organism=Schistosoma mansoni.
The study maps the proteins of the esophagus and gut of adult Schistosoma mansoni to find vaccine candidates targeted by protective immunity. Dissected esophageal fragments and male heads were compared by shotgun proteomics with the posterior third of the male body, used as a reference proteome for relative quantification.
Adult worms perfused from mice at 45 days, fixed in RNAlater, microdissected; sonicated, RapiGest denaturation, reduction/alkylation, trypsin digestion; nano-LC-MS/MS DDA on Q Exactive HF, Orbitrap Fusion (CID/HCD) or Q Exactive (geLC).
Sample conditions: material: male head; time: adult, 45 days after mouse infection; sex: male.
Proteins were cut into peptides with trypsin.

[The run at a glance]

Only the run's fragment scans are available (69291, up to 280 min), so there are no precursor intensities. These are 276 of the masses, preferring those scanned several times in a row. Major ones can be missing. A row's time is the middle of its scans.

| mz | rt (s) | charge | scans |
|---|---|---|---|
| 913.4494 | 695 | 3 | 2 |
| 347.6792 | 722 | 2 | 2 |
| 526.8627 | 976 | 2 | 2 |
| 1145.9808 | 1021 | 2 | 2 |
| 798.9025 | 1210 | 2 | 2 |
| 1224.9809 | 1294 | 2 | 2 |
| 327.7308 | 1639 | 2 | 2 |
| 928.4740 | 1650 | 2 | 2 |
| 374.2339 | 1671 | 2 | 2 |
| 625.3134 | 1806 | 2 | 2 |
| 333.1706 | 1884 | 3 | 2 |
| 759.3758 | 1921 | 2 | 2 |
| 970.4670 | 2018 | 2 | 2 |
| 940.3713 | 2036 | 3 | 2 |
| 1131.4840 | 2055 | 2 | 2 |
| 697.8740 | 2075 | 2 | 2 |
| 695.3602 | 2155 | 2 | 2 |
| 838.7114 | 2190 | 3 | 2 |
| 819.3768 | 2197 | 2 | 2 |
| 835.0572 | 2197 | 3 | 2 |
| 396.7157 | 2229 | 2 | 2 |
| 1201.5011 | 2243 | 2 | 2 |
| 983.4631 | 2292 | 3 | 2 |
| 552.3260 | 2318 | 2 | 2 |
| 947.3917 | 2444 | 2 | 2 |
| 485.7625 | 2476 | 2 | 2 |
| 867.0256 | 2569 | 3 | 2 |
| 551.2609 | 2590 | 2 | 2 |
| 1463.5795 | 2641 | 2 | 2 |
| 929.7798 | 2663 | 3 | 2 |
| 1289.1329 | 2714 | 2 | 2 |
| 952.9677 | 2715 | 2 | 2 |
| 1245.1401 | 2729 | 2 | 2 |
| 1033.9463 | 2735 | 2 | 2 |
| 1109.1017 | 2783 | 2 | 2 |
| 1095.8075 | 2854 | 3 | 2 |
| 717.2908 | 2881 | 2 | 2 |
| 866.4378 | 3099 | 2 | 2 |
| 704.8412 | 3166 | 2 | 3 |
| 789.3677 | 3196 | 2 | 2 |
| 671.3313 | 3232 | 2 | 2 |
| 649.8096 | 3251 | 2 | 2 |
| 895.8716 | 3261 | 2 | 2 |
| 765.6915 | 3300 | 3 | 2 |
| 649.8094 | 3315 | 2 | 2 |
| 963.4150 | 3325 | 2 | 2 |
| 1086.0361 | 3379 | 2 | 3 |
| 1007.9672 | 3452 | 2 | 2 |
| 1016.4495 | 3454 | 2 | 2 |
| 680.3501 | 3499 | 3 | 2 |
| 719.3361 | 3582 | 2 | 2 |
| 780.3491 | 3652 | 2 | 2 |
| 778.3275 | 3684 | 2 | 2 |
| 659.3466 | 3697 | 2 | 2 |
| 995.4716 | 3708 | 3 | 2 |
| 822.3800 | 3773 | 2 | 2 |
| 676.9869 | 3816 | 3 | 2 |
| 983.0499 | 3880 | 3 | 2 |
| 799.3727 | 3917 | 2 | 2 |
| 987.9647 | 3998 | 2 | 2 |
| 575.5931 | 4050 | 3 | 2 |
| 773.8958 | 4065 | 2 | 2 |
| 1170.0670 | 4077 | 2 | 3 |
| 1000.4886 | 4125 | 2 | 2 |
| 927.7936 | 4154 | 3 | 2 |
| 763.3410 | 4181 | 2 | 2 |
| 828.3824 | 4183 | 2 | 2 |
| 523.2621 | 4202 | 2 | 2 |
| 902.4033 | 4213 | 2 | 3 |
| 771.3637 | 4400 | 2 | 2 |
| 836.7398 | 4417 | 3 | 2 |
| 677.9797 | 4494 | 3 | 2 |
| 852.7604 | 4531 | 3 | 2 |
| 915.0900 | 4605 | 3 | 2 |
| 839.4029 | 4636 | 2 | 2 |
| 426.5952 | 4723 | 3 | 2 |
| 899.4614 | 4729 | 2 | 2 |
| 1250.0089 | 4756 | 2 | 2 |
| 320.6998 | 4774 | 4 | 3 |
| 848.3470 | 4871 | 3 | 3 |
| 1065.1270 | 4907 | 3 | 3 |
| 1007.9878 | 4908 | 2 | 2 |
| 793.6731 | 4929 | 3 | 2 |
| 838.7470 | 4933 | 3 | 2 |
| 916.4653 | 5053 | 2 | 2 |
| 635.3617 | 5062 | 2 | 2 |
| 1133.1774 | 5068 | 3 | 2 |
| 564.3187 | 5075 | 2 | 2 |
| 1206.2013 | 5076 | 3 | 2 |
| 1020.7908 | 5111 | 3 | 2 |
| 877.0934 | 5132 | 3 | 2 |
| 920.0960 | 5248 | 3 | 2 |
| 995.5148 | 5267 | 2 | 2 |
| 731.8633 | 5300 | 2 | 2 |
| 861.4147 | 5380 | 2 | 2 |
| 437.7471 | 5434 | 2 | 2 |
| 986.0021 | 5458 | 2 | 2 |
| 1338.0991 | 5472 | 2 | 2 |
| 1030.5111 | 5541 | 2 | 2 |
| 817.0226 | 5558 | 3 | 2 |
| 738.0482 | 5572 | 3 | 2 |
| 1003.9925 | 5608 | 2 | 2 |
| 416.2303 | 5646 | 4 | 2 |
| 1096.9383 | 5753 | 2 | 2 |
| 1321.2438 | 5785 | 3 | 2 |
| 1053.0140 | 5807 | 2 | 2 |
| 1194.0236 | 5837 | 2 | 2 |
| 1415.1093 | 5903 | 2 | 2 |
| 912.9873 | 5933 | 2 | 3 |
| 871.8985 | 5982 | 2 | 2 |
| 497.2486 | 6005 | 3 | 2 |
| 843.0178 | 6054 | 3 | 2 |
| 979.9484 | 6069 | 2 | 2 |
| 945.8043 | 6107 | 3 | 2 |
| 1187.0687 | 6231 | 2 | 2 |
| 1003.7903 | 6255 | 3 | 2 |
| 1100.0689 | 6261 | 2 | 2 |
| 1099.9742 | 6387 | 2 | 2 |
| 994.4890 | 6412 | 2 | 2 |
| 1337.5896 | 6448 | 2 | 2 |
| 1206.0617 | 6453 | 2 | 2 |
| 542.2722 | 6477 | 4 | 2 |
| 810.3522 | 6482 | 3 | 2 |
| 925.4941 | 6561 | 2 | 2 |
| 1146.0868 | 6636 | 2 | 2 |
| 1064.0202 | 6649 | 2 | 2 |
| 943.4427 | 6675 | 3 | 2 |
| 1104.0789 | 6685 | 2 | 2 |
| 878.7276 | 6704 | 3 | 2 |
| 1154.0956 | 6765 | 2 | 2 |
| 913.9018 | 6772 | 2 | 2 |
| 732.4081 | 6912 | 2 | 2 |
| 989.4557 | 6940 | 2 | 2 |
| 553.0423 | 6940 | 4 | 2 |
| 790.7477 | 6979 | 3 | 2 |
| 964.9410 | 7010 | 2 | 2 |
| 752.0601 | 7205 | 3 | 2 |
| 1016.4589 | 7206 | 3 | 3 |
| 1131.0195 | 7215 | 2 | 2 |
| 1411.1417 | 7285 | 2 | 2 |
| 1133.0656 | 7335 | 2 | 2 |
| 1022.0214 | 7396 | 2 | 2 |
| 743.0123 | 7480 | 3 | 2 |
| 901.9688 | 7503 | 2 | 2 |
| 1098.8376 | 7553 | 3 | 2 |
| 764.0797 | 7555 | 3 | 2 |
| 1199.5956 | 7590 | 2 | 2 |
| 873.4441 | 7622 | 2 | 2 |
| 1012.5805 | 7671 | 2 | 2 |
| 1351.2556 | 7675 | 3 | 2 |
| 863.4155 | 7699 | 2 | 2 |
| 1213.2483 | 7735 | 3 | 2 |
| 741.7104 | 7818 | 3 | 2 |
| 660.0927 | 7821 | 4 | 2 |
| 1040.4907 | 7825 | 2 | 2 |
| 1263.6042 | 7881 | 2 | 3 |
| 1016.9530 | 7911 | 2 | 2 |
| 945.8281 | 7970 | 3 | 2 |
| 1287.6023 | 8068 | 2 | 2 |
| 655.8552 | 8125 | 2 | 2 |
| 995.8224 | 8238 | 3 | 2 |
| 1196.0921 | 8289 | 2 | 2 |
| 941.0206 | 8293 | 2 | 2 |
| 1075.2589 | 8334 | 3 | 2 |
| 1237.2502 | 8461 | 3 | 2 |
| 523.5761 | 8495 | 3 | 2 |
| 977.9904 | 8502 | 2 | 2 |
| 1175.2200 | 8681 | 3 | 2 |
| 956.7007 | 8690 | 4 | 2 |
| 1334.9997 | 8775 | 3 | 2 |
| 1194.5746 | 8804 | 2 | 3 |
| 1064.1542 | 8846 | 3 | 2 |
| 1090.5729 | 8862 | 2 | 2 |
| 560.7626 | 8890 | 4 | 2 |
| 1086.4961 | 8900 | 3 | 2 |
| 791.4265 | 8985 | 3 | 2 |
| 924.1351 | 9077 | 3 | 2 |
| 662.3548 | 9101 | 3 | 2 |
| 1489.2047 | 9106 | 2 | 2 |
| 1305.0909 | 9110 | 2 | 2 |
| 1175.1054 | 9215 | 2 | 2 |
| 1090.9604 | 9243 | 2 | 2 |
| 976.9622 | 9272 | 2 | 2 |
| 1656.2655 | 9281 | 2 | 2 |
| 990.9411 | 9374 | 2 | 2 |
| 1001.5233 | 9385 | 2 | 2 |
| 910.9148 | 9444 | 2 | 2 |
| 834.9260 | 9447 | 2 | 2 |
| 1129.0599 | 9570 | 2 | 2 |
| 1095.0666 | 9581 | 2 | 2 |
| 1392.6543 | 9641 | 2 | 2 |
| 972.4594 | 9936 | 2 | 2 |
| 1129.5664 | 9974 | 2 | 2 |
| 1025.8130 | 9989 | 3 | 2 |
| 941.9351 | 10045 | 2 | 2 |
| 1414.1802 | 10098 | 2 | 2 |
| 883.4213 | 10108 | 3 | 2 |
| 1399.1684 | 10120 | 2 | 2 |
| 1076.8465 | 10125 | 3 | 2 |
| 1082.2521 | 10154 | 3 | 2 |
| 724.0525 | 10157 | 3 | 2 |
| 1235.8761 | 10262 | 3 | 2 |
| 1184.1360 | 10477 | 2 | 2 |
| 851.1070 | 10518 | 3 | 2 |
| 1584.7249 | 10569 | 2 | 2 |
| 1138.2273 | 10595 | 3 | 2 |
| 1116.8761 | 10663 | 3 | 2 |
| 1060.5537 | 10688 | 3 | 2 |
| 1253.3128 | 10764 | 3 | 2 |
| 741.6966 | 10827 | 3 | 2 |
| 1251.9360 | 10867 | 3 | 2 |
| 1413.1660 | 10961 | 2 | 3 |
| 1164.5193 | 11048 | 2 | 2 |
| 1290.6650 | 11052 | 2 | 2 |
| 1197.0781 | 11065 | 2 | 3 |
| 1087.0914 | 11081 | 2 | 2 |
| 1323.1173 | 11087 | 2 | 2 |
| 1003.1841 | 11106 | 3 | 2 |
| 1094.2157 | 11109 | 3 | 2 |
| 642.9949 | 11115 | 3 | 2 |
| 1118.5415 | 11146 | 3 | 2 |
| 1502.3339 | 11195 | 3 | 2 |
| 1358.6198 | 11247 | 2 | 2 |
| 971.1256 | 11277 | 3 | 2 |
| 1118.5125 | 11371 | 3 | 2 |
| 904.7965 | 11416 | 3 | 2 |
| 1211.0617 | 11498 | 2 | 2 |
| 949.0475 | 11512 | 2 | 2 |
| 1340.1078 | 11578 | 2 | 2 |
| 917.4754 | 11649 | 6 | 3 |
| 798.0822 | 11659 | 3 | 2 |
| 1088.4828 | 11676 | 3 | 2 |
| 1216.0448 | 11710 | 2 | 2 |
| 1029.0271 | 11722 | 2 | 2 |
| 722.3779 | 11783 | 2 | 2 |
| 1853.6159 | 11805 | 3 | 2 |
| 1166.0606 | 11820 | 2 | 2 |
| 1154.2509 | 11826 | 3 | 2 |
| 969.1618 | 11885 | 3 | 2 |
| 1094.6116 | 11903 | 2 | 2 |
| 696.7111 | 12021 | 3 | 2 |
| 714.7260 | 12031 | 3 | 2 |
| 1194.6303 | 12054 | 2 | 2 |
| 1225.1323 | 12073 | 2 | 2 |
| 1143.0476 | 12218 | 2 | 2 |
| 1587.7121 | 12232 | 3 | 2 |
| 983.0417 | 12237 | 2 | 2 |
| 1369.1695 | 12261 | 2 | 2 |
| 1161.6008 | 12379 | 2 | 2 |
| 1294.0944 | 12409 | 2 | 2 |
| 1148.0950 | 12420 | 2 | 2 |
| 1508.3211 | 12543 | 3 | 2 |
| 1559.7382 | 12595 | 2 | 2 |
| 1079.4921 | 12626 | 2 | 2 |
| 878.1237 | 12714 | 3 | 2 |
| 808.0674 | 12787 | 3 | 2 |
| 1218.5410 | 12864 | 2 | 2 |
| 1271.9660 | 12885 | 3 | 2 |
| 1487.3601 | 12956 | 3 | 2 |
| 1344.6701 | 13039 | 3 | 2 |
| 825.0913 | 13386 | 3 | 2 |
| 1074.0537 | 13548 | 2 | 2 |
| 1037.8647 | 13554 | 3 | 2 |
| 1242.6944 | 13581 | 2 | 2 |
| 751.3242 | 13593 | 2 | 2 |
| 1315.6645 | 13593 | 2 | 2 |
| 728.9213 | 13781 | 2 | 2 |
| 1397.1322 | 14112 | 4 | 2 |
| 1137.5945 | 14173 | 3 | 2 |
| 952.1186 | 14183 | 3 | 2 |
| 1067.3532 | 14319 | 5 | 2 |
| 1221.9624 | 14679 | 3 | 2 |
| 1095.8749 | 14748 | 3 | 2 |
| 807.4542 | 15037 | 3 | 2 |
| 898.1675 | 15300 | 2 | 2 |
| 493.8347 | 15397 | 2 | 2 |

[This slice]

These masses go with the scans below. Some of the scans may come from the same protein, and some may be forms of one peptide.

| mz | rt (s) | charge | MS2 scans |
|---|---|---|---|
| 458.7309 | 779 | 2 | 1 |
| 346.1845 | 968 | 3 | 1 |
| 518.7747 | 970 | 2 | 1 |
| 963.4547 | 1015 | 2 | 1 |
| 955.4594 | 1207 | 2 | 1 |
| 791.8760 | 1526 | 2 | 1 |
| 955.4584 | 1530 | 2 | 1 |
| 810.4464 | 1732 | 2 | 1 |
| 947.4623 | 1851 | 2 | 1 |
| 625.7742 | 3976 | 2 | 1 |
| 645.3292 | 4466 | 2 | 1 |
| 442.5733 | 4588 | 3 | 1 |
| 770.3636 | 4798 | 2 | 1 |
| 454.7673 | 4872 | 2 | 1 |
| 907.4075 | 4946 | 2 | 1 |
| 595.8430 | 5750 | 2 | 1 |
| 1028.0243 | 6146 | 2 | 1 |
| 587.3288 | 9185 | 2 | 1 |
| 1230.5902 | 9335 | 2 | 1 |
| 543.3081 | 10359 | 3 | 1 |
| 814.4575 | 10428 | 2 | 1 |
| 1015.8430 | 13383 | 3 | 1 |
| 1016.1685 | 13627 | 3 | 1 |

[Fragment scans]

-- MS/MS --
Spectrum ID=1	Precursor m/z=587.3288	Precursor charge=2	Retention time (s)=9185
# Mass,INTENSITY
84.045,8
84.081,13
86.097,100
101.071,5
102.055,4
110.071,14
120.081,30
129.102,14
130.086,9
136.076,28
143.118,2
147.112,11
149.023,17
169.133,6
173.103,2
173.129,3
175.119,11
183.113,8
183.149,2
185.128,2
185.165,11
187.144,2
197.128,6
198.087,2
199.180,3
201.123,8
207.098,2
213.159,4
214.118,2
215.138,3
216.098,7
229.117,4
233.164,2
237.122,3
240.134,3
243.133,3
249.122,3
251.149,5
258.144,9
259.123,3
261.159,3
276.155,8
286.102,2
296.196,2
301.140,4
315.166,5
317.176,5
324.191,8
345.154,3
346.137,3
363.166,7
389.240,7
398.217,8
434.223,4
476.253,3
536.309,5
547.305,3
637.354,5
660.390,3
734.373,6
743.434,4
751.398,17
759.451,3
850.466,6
Fragment annotation:
147.112  y1 +K
276.155  y2 +E
389.240  y3 +L
536.309  y4 +F
637.354  y5 +T
751.398  y6 +N
850.466  y7 +V
324.191  b3 +(pyro)-QVL
129.102  y1-H2O
130.086  y1-NH3
258.144  y2-H2O
734.373  y6-NH3
84.045  a1
183.113  a2
296.196  a3
185.165  internal VL-CO
198.087  internal NT-H2O
213.159  internal VL
214.118  internal VN
215.138  internal LE-CO
216.098  internal NT
233.164  internal FL-CO
243.133  internal LE
249.122  internal TF
261.159  internal FL
315.166  internal VNT
345.154  internal NTF-H2O
363.166  internal NTF
476.253  internal NTFL
84.081  imm. K-NH3
86.097  imm. L/I
101.071  imm. Q
102.055  imm. E
120.081  imm. F
What it could be:
* (pyro)-QVLVNTFLEK (99%)

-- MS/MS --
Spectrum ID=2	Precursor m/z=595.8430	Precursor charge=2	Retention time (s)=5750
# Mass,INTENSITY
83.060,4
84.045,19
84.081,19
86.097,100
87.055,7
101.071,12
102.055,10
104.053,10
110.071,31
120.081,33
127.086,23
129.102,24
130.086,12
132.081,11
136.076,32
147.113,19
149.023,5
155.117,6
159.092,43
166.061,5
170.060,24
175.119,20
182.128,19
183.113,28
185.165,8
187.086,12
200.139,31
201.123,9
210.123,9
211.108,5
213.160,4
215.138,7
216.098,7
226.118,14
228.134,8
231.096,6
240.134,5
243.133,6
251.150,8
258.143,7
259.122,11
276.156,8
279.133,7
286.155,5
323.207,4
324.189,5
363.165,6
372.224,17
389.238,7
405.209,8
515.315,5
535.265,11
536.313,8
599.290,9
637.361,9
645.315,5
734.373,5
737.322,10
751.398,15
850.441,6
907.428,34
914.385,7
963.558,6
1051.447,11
Relative to scan 1, the neutral mass is about 17.03 Da heavier. Shared peaks include that scan's y1, y2, y3, y4, y5 and y6.
Fragment annotation:
147.113  y1 +K
276.156  y2 +E
389.238  y3 +L
536.313  y4 +F
637.361  y5 +T
751.398  y6 +N
963.558  y8 +LV
228.134  b2 +QV
129.102  y1-H2O
130.086  y1-NH3
258.143  y2-H2O
734.373  y6-NH3
210.123  b2-H2O
211.108  b2-NH3
323.207  b3-H2O
324.189  b3-NH3
101.071  a1
200.139  a2
363.165  internal NTF
84.045  imm. E-H2O
84.081  imm. K-NH3
86.097  imm. L/I
87.055  imm. N
102.055  imm. E
120.081  imm. F
What it could be:
* QVLVNTFLEK (99%)

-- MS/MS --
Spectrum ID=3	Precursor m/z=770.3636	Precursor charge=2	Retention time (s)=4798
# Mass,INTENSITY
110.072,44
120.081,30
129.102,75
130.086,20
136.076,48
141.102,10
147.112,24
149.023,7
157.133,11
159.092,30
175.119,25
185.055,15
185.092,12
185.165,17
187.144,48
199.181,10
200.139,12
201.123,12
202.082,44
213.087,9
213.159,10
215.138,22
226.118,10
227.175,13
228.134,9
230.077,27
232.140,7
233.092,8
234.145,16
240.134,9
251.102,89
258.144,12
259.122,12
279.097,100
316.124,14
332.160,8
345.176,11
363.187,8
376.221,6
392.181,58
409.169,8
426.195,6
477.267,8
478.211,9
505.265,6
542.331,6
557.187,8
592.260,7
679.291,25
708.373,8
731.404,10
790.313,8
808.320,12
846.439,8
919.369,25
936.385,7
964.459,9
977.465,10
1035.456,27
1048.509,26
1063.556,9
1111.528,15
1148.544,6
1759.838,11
Fragment annotation:
147.112  y1 +K
234.145  y2 +S
363.187  y3 +E
478.211  y4 +D
592.260  y5 +N
679.291  y6 +S
936.385  y8 +QE
1035.456  y9 +V
1148.544  y10 +L
279.097  b2 +DY
392.181  b3 +L
505.265  b4 +L
129.102  y1-H2O
130.086  y1-NH3
345.176  y3-H2O
790.313  y7-H2O
919.369  y8-NH3
251.102  a2
477.267  a4
185.165  internal LV-CO
199.181  internal LL-CO
200.139  internal VQ-CO
202.082  internal SN
213.159  internal LV
227.175  internal LL
228.134  internal VQ
230.077  internal ND
136.076  imm. Y
What it could be:
* DYLLVQESNDESK (99%)

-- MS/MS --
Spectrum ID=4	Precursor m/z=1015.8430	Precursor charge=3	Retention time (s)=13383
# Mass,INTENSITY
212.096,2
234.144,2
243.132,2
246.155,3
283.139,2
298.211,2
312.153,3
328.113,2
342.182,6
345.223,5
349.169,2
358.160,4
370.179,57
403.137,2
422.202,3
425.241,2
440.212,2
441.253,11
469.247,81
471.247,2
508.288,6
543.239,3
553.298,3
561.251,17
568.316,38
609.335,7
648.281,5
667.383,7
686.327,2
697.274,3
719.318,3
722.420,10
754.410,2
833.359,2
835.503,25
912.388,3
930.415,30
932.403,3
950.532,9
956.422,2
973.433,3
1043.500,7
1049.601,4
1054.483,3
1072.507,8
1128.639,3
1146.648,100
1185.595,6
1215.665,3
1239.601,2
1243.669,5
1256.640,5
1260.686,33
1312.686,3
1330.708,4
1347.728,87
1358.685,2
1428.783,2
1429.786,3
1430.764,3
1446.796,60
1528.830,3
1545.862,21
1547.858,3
Fragment annotation:
234.144  y2 +SK
349.169  y3 +D
561.251  y5 +PD
648.281  y6 +S
719.318  y7 +A
833.359  y8 +N
930.415  y9 +P
1043.500  y10 +L
243.132  b2 +EL
973.433  b8
1072.507  b9 +V
1185.595  b10 +L
1256.640  b11 +A
543.239  y5-H2O
440.212  b4-H2O
553.298  b5-H2O
956.422  b8-NH3
1054.483  b9-H2O
1239.601  b11-NH3
What it could be:
* ELNTIC(cam)NQVLALLEDYLLPNASPDDSK (90%)
Apparently also in the isolation window: C(cam)IIVVVSNPVDILTYVAR, 2+, precursor 1016.07. Ions: y2 246.155, y3 345.223, y4 508.288, y5 609.335, y6 722.420, y7 835.503, y8 950.532, y9 1049.601, y10 1146.648, y11 1260.686, y12 1347.728, y13 1446.796, y14 1545.862

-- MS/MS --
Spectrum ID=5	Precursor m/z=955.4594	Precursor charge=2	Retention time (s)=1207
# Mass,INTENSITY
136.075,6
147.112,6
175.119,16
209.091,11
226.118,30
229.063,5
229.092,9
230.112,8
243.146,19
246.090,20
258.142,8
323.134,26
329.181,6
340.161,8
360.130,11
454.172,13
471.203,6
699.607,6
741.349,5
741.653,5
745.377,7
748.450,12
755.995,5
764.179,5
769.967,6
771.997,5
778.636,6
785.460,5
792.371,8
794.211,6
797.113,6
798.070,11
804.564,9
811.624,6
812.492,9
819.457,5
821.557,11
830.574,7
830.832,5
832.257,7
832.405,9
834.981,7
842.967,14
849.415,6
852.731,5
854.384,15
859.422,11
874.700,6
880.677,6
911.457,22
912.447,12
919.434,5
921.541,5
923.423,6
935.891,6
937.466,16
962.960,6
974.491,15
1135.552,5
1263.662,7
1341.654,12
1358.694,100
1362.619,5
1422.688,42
Fragment annotation:
147.112  y1 +K
923.423  y8
1422.688  y13
246.090  b2 +MN
360.130  b3 +N
258.142  y2-NH3
329.181  y3-NH3
745.377  y7-CH4SO
859.422  y8-CH4SO
1358.694  y13-CH4SO
229.063  b2-NH3
471.203  b4-NH3
What it could be:
* MNNKPSTTLNSQTM(ox)AQK (90%)

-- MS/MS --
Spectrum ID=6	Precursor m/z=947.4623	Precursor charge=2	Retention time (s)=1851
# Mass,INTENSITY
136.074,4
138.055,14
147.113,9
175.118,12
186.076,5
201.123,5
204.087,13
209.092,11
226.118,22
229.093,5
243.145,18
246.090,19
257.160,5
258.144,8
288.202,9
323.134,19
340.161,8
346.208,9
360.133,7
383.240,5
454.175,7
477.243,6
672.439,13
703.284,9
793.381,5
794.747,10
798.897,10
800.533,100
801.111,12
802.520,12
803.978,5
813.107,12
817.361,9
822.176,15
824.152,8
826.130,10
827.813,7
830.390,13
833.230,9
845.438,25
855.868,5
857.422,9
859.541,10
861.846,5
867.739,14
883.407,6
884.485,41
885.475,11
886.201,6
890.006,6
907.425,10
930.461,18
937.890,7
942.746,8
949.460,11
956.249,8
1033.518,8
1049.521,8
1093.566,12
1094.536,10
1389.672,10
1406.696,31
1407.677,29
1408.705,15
Relative to scan 5, this peptide measures about 15.99 Da lighter. The peaks in common include that scan's b2, b3 and y1. Moved by the same mass: scan 5's y8 to 907.425, y13 to 1406.696.
Fragment annotation:
147.113  y1 +K
346.208  y3 +AQ
477.243  y4 +M
793.381  y7 +SQT
907.425  y8 +N
1406.696  y13
246.090  b2 +MN
360.133  b3 +N
257.160  y2-H2O
258.144  y2-NH3
1389.672  y13-NH3
What it could be:
* MNNKPSTTLNSQTMAQK (90%)

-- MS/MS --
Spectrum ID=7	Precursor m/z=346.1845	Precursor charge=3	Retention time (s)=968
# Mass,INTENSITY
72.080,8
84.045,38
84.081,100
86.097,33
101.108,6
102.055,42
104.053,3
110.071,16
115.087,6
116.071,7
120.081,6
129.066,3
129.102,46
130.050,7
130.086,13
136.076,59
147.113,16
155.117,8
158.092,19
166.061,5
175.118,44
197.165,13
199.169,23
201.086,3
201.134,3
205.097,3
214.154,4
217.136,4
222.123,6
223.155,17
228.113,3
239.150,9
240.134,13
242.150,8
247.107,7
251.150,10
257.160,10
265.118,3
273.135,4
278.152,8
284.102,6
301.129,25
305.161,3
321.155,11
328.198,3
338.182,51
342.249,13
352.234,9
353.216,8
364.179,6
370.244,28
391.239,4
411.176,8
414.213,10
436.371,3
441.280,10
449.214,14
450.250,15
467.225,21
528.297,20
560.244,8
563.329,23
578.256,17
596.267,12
Fragment annotation:
175.118  y1 +R
338.182  y2 +Y
467.225  y3 +E
596.267  y4 +E
257.160  b2 +KQ
370.244  b3 +I
441.280  b4 +A
158.092  y1-NH3
321.155  y2-NH3
449.214  y3-H2O
578.256  y4-H2O
239.150  b2-H2O
240.134  b2-NH3
120.081  b2-H2O^2
352.234  b3-H2O
353.216  b3-NH3
101.108  a1
342.249  a3
201.086  internal AE
214.154  internal QI-CO
242.150  internal QI
84.045  imm. E-H2O
84.081  imm. K-NH3
86.097  imm. L/I
102.055  imm. E
136.076  imm. Y
What it could be:
* KQIAEEYR (99%)

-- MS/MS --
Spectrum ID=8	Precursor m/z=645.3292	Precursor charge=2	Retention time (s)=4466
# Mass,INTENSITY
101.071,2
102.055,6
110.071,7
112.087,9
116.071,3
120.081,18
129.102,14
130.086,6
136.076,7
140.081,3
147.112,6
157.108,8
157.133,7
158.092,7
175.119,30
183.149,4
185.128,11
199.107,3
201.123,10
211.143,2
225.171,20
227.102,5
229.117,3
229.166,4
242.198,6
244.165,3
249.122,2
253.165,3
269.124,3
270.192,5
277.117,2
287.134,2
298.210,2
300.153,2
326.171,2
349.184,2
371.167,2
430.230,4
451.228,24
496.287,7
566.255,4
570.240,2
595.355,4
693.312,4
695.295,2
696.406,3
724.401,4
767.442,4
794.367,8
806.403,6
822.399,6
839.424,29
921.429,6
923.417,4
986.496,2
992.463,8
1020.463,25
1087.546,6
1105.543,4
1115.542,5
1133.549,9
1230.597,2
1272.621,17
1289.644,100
Fragment annotation:
175.119  y1 +R
451.228  y3 +FE
566.255  y4 +D
695.295  y5 +E
794.367  y6 +V
923.417  y7 +E
1020.463  y8 +P
1133.549  y9 +L
270.192  b2 +RL
496.287  b4 +PE
595.355  b5 +V
724.401  b6 +E
839.424  b7 +D
986.496  b8 +F
1115.542  b9 +E
157.108  y1-H2O
158.092  y1-NH3
287.134  y2-NH3
253.165  b2-NH3
822.399  b7-NH3
242.198  a2
696.406  a6
1087.546  a9
1289.644  precursor
326.171  internal PEV
570.240  internal PEVED
102.055  imm. E
112.087  imm. R-NH3
120.081  imm. F
What it could be:
* RLPEVEDFER (99%)

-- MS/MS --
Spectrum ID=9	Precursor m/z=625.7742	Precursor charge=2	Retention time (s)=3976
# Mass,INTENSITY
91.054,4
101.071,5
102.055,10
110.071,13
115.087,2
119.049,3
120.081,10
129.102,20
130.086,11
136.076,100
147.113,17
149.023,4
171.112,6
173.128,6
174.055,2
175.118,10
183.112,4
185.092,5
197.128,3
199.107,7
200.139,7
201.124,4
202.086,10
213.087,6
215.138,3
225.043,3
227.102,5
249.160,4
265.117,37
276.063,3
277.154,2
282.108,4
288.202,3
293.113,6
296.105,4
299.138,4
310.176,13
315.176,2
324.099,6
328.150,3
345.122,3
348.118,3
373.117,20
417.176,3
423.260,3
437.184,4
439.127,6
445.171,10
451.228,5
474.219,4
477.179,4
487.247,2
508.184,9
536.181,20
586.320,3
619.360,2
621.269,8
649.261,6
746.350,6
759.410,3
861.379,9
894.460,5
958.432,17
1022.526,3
Fragment annotation:
147.113  y1 +K
310.176  y2 +Y
423.260  y3 +I
586.320  y4 +Y
746.350  y5 +C(cam)
861.379  y6 +D
958.432  y7 +P
293.113  b2 +YE
129.102  y1-H2O
130.086  y1-NH3
265.117  a2
185.092  internal PD-CO
199.107  internal EP-CO
213.087  internal PD
227.102  internal EP
249.160  internal YI-CO
276.063  internal DC(cam)
277.154  internal YI
296.105  internal C(cam)Y-CO
324.099  internal C(cam)Y
373.117  internal PDC(cam)
437.184  internal C(cam)YI
439.127  internal DC(cam)Y
536.181  internal PDC(cam)Y
649.261  internal PDC(cam)YI
102.055  imm. E
136.076  imm. Y
What it could be:
* YEPDC(cam)YIYK (99%)

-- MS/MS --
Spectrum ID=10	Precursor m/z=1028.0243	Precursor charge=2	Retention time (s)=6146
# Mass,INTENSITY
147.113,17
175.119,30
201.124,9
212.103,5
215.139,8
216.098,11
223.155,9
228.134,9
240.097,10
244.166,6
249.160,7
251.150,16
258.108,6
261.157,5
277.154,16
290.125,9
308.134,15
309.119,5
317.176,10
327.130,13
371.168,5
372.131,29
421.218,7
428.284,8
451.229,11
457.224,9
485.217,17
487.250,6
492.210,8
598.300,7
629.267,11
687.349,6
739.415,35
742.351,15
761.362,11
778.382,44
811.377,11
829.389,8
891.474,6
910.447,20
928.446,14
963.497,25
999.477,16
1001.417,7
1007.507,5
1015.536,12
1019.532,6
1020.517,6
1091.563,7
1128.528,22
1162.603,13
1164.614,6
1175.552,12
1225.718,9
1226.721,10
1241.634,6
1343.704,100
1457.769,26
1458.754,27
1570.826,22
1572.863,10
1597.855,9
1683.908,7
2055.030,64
Fragment annotation:
175.119  y1 +R
778.382  y7
891.474  y8 +I
1019.532  y9 +Q
1343.704  y12 +PNL
1570.826  y14 +LN
1683.908  y15 +L
372.131  b3 +SM(ox)H
485.217  b4 +L
598.300  b5 +L
761.362  y7-NH3
308.134  b3-CH4SO
421.218  b4-CH4SO
457.224  a4
2055.030  precursor
What it could be:
* SM(ox)HLLNPNLQIPNGYATR (90%)

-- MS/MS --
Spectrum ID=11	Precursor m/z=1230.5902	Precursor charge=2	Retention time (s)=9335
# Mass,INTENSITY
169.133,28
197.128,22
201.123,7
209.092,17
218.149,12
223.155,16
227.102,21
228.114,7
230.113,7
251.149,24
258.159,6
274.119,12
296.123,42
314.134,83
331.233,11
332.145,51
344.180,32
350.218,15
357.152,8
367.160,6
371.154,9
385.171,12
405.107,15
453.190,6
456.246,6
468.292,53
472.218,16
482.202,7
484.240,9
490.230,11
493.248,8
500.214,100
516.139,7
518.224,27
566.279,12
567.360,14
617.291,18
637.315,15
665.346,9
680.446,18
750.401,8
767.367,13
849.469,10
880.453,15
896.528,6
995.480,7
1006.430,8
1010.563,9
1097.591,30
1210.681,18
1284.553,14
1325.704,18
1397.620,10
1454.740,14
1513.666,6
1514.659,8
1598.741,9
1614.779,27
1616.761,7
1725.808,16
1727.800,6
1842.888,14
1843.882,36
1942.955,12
Fragment annotation:
218.149  y2 +AK
331.233  y3 +I
468.292  y4 +H
567.360  y5 +V
680.446  y6 +L
1010.563  y9 +NTD
1097.591  y10 +S
1210.681  y11 +L
1325.704  y12 +D
1454.740  y13 +E
1614.779  y14 +C(cam)
1843.882  y16 +TQ
1942.955  y17 +V
332.145  b3 +(ac)-TTS
518.224  b4 +W
617.291  b5 +V
1006.430  b8 +TQC(cam)
201.123  y2-NH3
1725.808  y15-NH3
227.102  b2-H2O
314.134  b3-H2O
500.214  b4-H2O
490.230  a4
223.155  internal HI-CO
230.113  internal TQ
251.149  internal HI
274.119  internal SW
350.218  internal LVH
405.107  internal C(cam)ED
What it could be:
* (ac)-TTSWVTQC(cam)EDLSNTDLVHIAK (99%)
Apparently also in the isolation window: IAPSHMLVMTDEGFQIAGAAEGGGHSAASAPGTEVPVE, 3+, precursor 1231.25. Ions: y3 344.180, b6 637.315, b7 750.401, b8 849.469

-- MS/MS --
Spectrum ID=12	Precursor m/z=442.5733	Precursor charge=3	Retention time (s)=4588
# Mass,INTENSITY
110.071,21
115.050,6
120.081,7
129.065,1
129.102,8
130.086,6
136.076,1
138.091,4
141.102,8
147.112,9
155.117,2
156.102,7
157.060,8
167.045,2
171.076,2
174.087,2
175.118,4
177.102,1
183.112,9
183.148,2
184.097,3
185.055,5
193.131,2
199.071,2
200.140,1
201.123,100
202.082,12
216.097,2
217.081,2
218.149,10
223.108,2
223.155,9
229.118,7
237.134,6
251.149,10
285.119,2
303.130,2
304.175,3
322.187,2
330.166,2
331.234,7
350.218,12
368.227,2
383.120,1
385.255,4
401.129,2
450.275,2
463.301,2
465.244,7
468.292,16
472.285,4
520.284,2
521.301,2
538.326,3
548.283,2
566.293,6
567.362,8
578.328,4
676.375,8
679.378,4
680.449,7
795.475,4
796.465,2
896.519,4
Relative to scan 11, this peptide measures about 1134.47 Da lighter. Shared peaks include that scan's y2, y3, y4, y5 and y6.
Fragment annotation:
147.112  y1 +K
218.149  y2 +A
331.234  y3 +I
468.292  y4 +H
567.362  y5 +V
680.449  y6 +L
795.475  y7 +D
896.519  y8 +T
229.118  b2 +DL
129.102  y1-H2O
130.086  y1-NH3
200.140  y2-H2O
201.123  a2
174.087  internal SN-CO
199.071  internal TD-H2O
202.082  internal SN
216.097  internal NT
217.081  internal TD
223.155  internal HI-CO
237.134  internal VH
251.149  internal HI
285.119  internal SNT-H2O
303.130  internal SNT
322.187  internal HIA
330.166  internal TDL
350.218  internal LVH
463.301  internal LVHI
465.244  internal DLVH
110.071  imm. H
What it could be:
* DLSNTDLVHIAK (99%)

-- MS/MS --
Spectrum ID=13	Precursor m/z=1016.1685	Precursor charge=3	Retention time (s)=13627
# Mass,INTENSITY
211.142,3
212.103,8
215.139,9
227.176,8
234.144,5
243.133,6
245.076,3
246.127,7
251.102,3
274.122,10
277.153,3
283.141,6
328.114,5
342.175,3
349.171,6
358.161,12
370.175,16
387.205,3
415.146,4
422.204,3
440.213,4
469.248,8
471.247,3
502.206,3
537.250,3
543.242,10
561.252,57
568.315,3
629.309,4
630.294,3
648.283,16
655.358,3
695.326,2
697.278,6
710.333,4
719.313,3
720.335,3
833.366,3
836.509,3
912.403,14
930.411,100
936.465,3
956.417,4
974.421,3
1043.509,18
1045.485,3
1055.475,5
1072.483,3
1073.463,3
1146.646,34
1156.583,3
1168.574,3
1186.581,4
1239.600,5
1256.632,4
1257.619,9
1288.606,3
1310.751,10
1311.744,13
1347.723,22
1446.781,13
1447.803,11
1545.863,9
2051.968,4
Fragment annotation:
234.144  y2 +SK
349.171  y3 +D
561.252  y5 +PD
648.283  y6 +S
719.313  y7 +A
833.366  y8 +N
930.411  y9 +P
1043.509  y10 +L
1156.583  y11 +L
243.133  b2 +EL
974.421  b8
1186.581  b10 +VL
1257.619  b11 +A
543.242  y5-H2O
912.403  y9-H2O
440.213  b4-H2O
956.417  b8-H2O
1055.475  b9-H2O
1168.574  b10-H2O
1239.600  b11-H2O
215.139  a2
211.142  internal LP
212.103  internal PN
227.176  internal LL
245.076  internal ED
246.127  internal IC(cam)-CO
274.122  internal IC(cam)
277.153  internal YL
283.141  internal PNA
328.114  internal PDD
358.161  internal LED
370.175  internal PNAS
415.146  internal SPDD
471.247  internal LLED
What it could be:
* ELNTIC(cam)N(deam)QVLALLEDYLLPNASPDDSK (50%)
* ELN(deam)TIC(cam)NQVLALLEDYLLPNASPDDSK (35%)
* ELNTIC(cam)NQ(deam)VLALLEDYLLPNASPDDSK (10%)

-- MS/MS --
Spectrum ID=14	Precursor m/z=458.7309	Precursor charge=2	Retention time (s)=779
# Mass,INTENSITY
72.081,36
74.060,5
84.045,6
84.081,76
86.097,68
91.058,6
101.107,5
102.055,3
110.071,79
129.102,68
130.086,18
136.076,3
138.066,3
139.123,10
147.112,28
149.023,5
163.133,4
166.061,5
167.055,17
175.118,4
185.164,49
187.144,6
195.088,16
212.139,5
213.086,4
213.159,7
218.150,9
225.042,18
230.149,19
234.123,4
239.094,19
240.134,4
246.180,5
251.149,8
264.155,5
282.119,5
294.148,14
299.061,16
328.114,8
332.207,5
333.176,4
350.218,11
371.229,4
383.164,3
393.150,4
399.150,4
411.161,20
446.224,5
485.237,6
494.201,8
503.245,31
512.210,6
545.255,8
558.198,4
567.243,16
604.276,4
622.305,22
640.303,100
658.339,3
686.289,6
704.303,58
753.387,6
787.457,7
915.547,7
Fragment annotation:
147.112  y1 +K
294.148  y2 +M(ox)
567.243  y5 +GSE
704.303  y6 +H
213.159  b2 +VI
350.218  b3 +H
129.102  y1-H2O
130.086  y1-NH3
230.149  y2-CH4SO
446.224  y4-CH4SO
503.245  y5-CH4SO
640.303  y6-CH4SO
686.289  y6-H2O
753.387  y7-CH4SO
332.207  b3-H2O
185.164  a2
282.119  internal HGS
411.161  internal HGSE
72.081  imm. V
84.045  imm. E-H2O
84.081  imm. K-NH3
86.097  imm. L/I
101.107  imm. K
102.055  imm. E
110.071  imm. H
What it could be:
* VIHGSEM(ox)K (99%)

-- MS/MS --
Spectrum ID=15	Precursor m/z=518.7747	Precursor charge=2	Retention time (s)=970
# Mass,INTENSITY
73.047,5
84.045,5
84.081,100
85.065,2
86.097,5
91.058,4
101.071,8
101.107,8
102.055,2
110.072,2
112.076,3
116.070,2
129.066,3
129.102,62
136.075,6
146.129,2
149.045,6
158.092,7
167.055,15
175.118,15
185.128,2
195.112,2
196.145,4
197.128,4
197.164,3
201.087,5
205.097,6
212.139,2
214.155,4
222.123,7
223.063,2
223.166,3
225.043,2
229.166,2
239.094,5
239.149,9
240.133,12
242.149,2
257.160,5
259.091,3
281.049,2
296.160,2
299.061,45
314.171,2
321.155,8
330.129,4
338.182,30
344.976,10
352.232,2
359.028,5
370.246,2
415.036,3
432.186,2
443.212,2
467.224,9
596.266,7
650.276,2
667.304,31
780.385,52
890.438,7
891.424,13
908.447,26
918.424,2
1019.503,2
The same neutral mass as scan 7, in a different charge state and at about the same time. The peaks in common include that scan's b2, b3, y1, y2, y3 and y4.
Fragment annotation:
175.118  y1 +R
338.182  y2 +Y
467.224  y3 +E
596.266  y4 +E
667.304  y5 +A
780.385  y6 +I
908.447  y7 +Q
257.160  b2 +KQ
370.246  b3 +I
158.092  y1-NH3
321.155  y2-NH3
650.276  y5-NH3
890.438  y7-H2O
891.424  y7-NH3
239.149  b2-H2O
240.133  b2-NH3
352.232  b3-H2O
212.139  b4-H2O^2
101.107  a1
229.166  a2
185.128  internal IA
201.087  internal AE
214.155  internal QI-CO
242.149  internal QI
259.091  internal EE
296.160  internal IAE-H2O
314.171  internal IAE
330.129  internal AEE
443.212  internal IAEE
84.045  imm. E-H2O
84.081  imm. K-NH3
86.097  imm. L/I
101.071  imm. Q
102.055  imm. E
136.075  imm. Y
What it could be:
* KQIAEEYR (99%)

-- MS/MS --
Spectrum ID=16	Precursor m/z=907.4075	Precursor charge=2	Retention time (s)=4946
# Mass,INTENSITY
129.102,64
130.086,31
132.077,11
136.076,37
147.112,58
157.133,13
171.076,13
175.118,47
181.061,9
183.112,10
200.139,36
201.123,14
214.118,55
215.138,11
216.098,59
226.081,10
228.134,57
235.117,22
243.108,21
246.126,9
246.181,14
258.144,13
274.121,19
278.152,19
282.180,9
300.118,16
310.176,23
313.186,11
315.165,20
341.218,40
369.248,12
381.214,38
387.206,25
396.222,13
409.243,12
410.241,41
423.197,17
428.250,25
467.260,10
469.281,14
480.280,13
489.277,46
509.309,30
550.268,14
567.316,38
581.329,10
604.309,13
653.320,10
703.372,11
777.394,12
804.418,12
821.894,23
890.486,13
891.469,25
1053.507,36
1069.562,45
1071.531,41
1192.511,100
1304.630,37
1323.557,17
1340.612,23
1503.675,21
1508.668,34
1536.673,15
Fragment annotation:
147.112  y1 +K
278.152  y2 +M
1192.511  b10
1323.557  b11 +M
1536.673  b14 +AAA
129.102  y1-H2O
130.086  y1-NH3
157.133  a2
1508.668  a14
136.076  imm. Y
What it could be:
* LAEQ(deam)AERYDDMAAAMK (45%)

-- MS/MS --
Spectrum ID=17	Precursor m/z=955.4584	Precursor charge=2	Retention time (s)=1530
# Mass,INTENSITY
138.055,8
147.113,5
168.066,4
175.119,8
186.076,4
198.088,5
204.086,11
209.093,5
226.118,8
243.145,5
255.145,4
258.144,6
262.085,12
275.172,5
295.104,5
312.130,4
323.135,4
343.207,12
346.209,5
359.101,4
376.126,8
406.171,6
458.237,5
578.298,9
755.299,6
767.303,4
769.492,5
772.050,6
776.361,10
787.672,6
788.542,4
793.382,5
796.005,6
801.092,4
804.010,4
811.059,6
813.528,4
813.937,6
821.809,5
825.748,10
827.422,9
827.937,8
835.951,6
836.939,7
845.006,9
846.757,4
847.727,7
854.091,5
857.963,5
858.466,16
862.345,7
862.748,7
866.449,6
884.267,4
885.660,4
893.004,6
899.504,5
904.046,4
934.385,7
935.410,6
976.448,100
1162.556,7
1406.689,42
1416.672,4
Against scan 6, this peptide measures about 15.99 Da heavier. Shared peaks include scan 6's y1, y3, y7 and y13. Moved by the same mass: that scan's b2 to 262.085, b3 to 376.126.
Fragment annotation:
147.113  y1 +K
275.172  y2 +Q
346.209  y3 +A
578.298  y5 +TM
793.382  y7 +SQ
1406.689  y13
262.085  b2 +M(ox)N
376.126  b3 +N
258.144  y2-NH3
776.361  y7-NH3
198.088  b2-CH4SO
312.130  b3-CH4SO
359.101  b3-NH3
What it could be:
* M(ox)NNKPSTTLNSQTMAQK (99%)

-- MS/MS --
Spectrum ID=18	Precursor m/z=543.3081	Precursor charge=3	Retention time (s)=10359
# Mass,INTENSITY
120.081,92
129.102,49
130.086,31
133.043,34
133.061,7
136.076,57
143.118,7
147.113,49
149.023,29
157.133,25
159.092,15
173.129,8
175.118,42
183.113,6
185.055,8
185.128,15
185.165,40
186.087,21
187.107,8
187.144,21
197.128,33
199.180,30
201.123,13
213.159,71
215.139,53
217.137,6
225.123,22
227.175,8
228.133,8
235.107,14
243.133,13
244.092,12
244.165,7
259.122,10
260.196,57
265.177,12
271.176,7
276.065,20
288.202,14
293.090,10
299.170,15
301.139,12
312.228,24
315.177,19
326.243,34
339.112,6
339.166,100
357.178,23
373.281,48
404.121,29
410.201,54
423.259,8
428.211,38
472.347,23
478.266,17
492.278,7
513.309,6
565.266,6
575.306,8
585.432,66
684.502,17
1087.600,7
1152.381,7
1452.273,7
Fragment annotation:
147.113  y1 +K
260.196  y2 +L
373.281  y3 +L
187.144  y3^2
472.347  y4 +V
585.432  y5 +L
684.502  y6 +V
1087.600  y9 +C(cam)DQ
243.133  b2 +EL
357.178  b3 +N
428.211  b4 +A
129.102  y1-H2O
130.086  y1-NH3
225.123  b2-H2O
339.166  b3-H2O
410.201  b4-H2O
215.139  a2
299.170  internal LNA
312.228  internal VLV
326.243  internal LVL
404.121  internal C(cam)DQ
133.043  imm. C(cam)
What it could be:
* ELNAIC(cam)DQVLVLLK (99%)

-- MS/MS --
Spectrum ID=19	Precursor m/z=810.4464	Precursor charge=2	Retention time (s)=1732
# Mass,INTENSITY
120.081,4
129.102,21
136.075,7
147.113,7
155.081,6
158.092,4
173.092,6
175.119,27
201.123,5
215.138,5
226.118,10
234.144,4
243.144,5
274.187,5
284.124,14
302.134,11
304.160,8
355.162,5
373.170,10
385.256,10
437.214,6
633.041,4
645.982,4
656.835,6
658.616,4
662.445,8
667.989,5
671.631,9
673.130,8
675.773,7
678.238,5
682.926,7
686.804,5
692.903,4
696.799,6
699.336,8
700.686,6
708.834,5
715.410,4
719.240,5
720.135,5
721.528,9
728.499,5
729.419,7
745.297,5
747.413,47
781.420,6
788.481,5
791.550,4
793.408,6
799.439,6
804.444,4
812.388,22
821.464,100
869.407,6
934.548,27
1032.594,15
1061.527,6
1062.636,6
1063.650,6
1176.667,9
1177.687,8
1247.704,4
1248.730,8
Fragment annotation:
175.119  y1 +R
385.256  y3 +PI
821.464  y7
934.548  y8 +L
1062.636  y9 +K
1176.667  y10 +N
1247.704  y11 +A
173.092  b2 +AT
302.134  b3 +E
373.170  b4 +A
799.439  b8
158.092  y1-NH3
804.444  y7-NH3
715.410  y13-H2O^2
155.081  b2-H2O
284.124  b3-H2O
355.162  b4-H2O
781.420  b8-H2O
243.144  internal NK
437.214  internal PTTH
What it could be:
* ATEAANKLPTTHPIR (99%)

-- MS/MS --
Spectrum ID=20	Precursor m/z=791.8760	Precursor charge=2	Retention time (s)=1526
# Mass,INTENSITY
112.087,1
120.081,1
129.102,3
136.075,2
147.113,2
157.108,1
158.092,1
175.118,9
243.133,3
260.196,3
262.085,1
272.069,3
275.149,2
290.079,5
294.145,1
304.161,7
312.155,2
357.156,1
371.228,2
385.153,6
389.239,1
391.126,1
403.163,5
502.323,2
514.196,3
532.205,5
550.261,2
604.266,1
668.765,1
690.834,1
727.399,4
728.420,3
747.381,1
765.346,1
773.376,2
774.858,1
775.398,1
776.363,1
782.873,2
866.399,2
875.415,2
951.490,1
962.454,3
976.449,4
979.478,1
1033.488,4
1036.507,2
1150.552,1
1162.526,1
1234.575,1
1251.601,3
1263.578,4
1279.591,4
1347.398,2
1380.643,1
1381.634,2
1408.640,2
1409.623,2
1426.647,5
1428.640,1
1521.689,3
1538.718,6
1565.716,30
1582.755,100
Fragment annotation:
175.118  y1 +R
304.161  y2 +E
604.266  y5 +GNE
875.415  y8 +GTL
962.454  y9 +S
1033.488  y10 +A
1162.526  y11 +E
1263.578  y12 +T
1426.647  y13 +Y
550.261  b4
765.346  b7 +ASG
866.399  b8 +T
979.478  b9 +L
1036.507  b10 +G
1150.552  b11 +N
1279.591  b12 +E
1408.640  b13 +E
157.108  y1-H2O
158.092  y1-NH3
1409.623  y13-NH3
951.490  a9
1251.601  a12
1380.643  a13
782.873  precursor-H2O^2
112.087  imm. R-NH3
136.075  imm. Y
1381.634  a13 isotope
What it could be:
* RYTEASGTLGNEER (99%)

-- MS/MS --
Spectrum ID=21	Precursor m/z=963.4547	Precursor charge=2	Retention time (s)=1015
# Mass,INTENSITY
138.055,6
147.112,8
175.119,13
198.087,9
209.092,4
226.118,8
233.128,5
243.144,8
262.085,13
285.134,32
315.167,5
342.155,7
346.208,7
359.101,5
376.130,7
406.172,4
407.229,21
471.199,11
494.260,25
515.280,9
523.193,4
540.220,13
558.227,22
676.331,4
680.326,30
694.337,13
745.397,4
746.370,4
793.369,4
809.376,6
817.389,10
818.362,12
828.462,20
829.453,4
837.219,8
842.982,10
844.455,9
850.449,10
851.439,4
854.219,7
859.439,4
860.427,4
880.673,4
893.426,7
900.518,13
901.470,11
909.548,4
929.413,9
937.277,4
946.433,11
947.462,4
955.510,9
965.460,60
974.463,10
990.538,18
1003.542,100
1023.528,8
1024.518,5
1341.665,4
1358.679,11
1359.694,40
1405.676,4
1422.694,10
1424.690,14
Relative to scan 5, this peptide measures about 15.99 Da heavier. Recurring here: that scan's y1 and y13. Moved by the same mass: that scan's b2 to 262.085, b3 to 376.130.
Fragment annotation:
147.112  y1 +K
346.208  y3 +AQ
809.376  y7
1422.694  y13
262.085  b2 +M(ox)N
376.130  b3 +N
1405.676  y13-NH3
198.087  b2-CH4SO
359.101  b3-NH3
What it could be:
* M(ox)NNKPSTTLNSQTM(ox)AQK (90%)

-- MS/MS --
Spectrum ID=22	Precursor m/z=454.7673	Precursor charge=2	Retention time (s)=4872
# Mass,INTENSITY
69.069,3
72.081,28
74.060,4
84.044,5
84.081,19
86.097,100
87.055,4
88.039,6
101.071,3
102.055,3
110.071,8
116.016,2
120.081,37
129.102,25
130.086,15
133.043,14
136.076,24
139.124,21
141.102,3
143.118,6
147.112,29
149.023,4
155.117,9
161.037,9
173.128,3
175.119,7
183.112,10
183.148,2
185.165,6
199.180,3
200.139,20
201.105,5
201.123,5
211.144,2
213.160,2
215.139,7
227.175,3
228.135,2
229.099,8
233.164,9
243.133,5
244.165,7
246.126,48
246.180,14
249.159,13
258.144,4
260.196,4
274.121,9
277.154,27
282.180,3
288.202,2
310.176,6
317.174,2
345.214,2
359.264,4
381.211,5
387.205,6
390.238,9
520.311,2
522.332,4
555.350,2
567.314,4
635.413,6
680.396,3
Fragment annotation:
147.112  y1 +K
246.180  y2 +V
359.264  y3 +I
522.332  y4 +Y
635.413  y5 +L
274.121  b2 +C(cam)I
387.205  b3 +L
129.102  y1-H2O
130.086  y1-NH3
133.043  a1
246.126  a2
185.165  internal IV-CO
199.180  internal IL-CO
213.160  internal IV
227.175  internal IL
249.159  internal LY-CO
277.154  internal LY
390.238  internal ILY
72.081  imm. V
84.081  imm. K-NH3
86.097  imm. L/I
136.076  imm. Y
What it could be:
* C(cam)ILYIVK (99%)

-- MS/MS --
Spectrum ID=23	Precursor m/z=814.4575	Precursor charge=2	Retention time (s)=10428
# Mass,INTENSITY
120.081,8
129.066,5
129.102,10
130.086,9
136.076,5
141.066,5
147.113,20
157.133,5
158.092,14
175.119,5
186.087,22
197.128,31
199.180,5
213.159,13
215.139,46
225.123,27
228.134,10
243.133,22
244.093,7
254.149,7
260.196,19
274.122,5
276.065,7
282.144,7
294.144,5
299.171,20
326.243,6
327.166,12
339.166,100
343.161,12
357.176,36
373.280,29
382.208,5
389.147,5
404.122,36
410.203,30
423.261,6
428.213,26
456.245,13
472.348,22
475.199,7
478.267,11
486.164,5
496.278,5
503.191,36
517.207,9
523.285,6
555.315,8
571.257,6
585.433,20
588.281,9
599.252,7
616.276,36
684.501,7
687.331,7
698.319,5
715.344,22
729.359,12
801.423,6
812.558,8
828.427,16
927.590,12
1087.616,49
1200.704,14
The same neutral mass as scan 18, at another charge. Shared peaks include scan 18's b4, y1, y2, y3, y4, y5, y6 and y9.
Fragment annotation:
147.113  y1 +K
260.196  y2 +L
373.280  y3 +L
472.348  y4 +V
585.433  y5 +L
684.501  y6 +V
812.558  y7 +Q
927.590  y8 +D
1087.616  y9 +C(cam)
1200.704  y10 +I
243.133  b2 +EL
357.176  b3 +N
428.213  b4 +A
129.102  y1-H2O
130.086  y1-NH3
225.123  b2-H2O
339.166  b3-H2O
410.203  b4-H2O
523.285  b5-H2O
215.139  a2
158.092  internal NA-CO
186.087  internal NA
213.159  internal VL
228.134  internal LN
244.093  internal DQ
274.122  internal IC(cam)
276.065  internal C(cam)D
299.171  internal LNA
326.243  internal LVL
343.161  internal DQV
389.147  internal IC(cam)D
404.122  internal C(cam)DQ
456.245  internal DQVL
503.191  internal C(cam)DQV
517.207  internal IC(cam)DQ
What it could be:
* ELNAIC(cam)DQVLVLLK (99%)

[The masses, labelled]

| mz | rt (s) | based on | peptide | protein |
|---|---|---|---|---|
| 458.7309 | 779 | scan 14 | VIHGSEM(ox)K | 14-3-3 protein homolog 1 (Q26540) |
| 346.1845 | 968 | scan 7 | KQIAEEYR | 14-3-3 protein homolog 1 (Q26540) |
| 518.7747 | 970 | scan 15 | KQIAEEYR | 14-3-3 protein homolog 1 (Q26540) |
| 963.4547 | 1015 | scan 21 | M(ox)NNKPSTTLNSQTM(ox)AQK | Uncharacterized protein (A0A3Q0KHR9) |
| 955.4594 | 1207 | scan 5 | MNNKPSTTLNSQTM(ox)AQK | Uncharacterized protein (A0A3Q0KHR9) |
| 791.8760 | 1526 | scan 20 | RYTEASGTLGNEER | a variant or close relative of 14-3-3 protein homolog 1 (Q26540) |
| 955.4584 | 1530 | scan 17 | M(ox)NNKPSTTLNSQTMAQK | Uncharacterized protein (A0A3Q0KHR9) |
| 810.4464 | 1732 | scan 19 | ATEAANKLPTTHPIR | a variant or close relative of 14-3-3 protein homolog 1 (Q26540) |
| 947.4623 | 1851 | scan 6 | MNNKPSTTLNSQTMAQK | Uncharacterized protein (A0A3Q0KHR9) |
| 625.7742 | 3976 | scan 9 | YEPDC(cam)YIYK | Uncharacterized protein (A0A3Q0KHR9) |
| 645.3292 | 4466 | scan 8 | RLPEVEDFER | Uncharacterized protein (A0A3Q0KHR9) |
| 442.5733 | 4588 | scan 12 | DLSNTDLVHIAK | 14-3-3 protein homolog 1 (Q26540) |
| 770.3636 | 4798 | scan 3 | DYLLVQESNDESK | a variant or close relative of 14-3-3 protein homolog 1 (Q26540) |
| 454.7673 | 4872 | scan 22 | C(cam)ILYIVK | Uncharacterized protein (A0A3Q0KHR9) |
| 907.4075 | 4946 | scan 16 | LAEQ(deam)AERYDDMAAAMK (only a guess) | 14-3-3 protein homolog 1 (Q26540), if the peptide is right |
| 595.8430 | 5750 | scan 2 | QVLVNTFLEK | Uncharacterized protein (A0A3Q0KHR9) |
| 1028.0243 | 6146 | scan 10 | SM(ox)HLLNPNLQIPNGYATR | Uncharacterized protein (A0A3Q0KHR9) |
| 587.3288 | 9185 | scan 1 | (pyro)-QVLVNTFLEK | Uncharacterized protein (A0A3Q0KHR9) |
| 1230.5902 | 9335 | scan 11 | (ac)-TTSWVTQC(cam)EDLSNTDLVHIAK | a variant or close relative of 14-3-3 protein homolog 1 (Q26540) |
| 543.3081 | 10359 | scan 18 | ELNAIC(cam)DQVLVLLK | a variant or close relative of 14-3-3 protein homolog 1 (Q26540) |
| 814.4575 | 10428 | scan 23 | ELNAIC(cam)DQVLVLLK | a variant or close relative of 14-3-3 protein homolog 1 (Q26540) |
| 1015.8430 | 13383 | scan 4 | ELNTIC(cam)NQVLALLEDYLLPNASPDDSK | 14-3-3 protein homolog 1 (Q26540) |
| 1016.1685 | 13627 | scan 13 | ELNTIC(cam)N(deam)QVLALLEDYLLPNASPDDSK (site uncertain) | 14-3-3 protein homolog 1 (Q26540) |

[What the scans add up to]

- Scans 1, 2, 5, 6, 8, 9, 10, 17, 21 and 22: 6 peptides of Uncharacterized protein (A0A3Q0KHR9). These scans cover residues 7-16, 21-65, 99-105 and 159-167 of its 180 residues.
- Scans 3, 4, 7, 11, 12, 13, 14, 15, 18, 19, 20 and 23: 9 peptides of 14-3-3 protein homolog 1 (Q26540) or of its close relatives. Scan 16 may belong here too.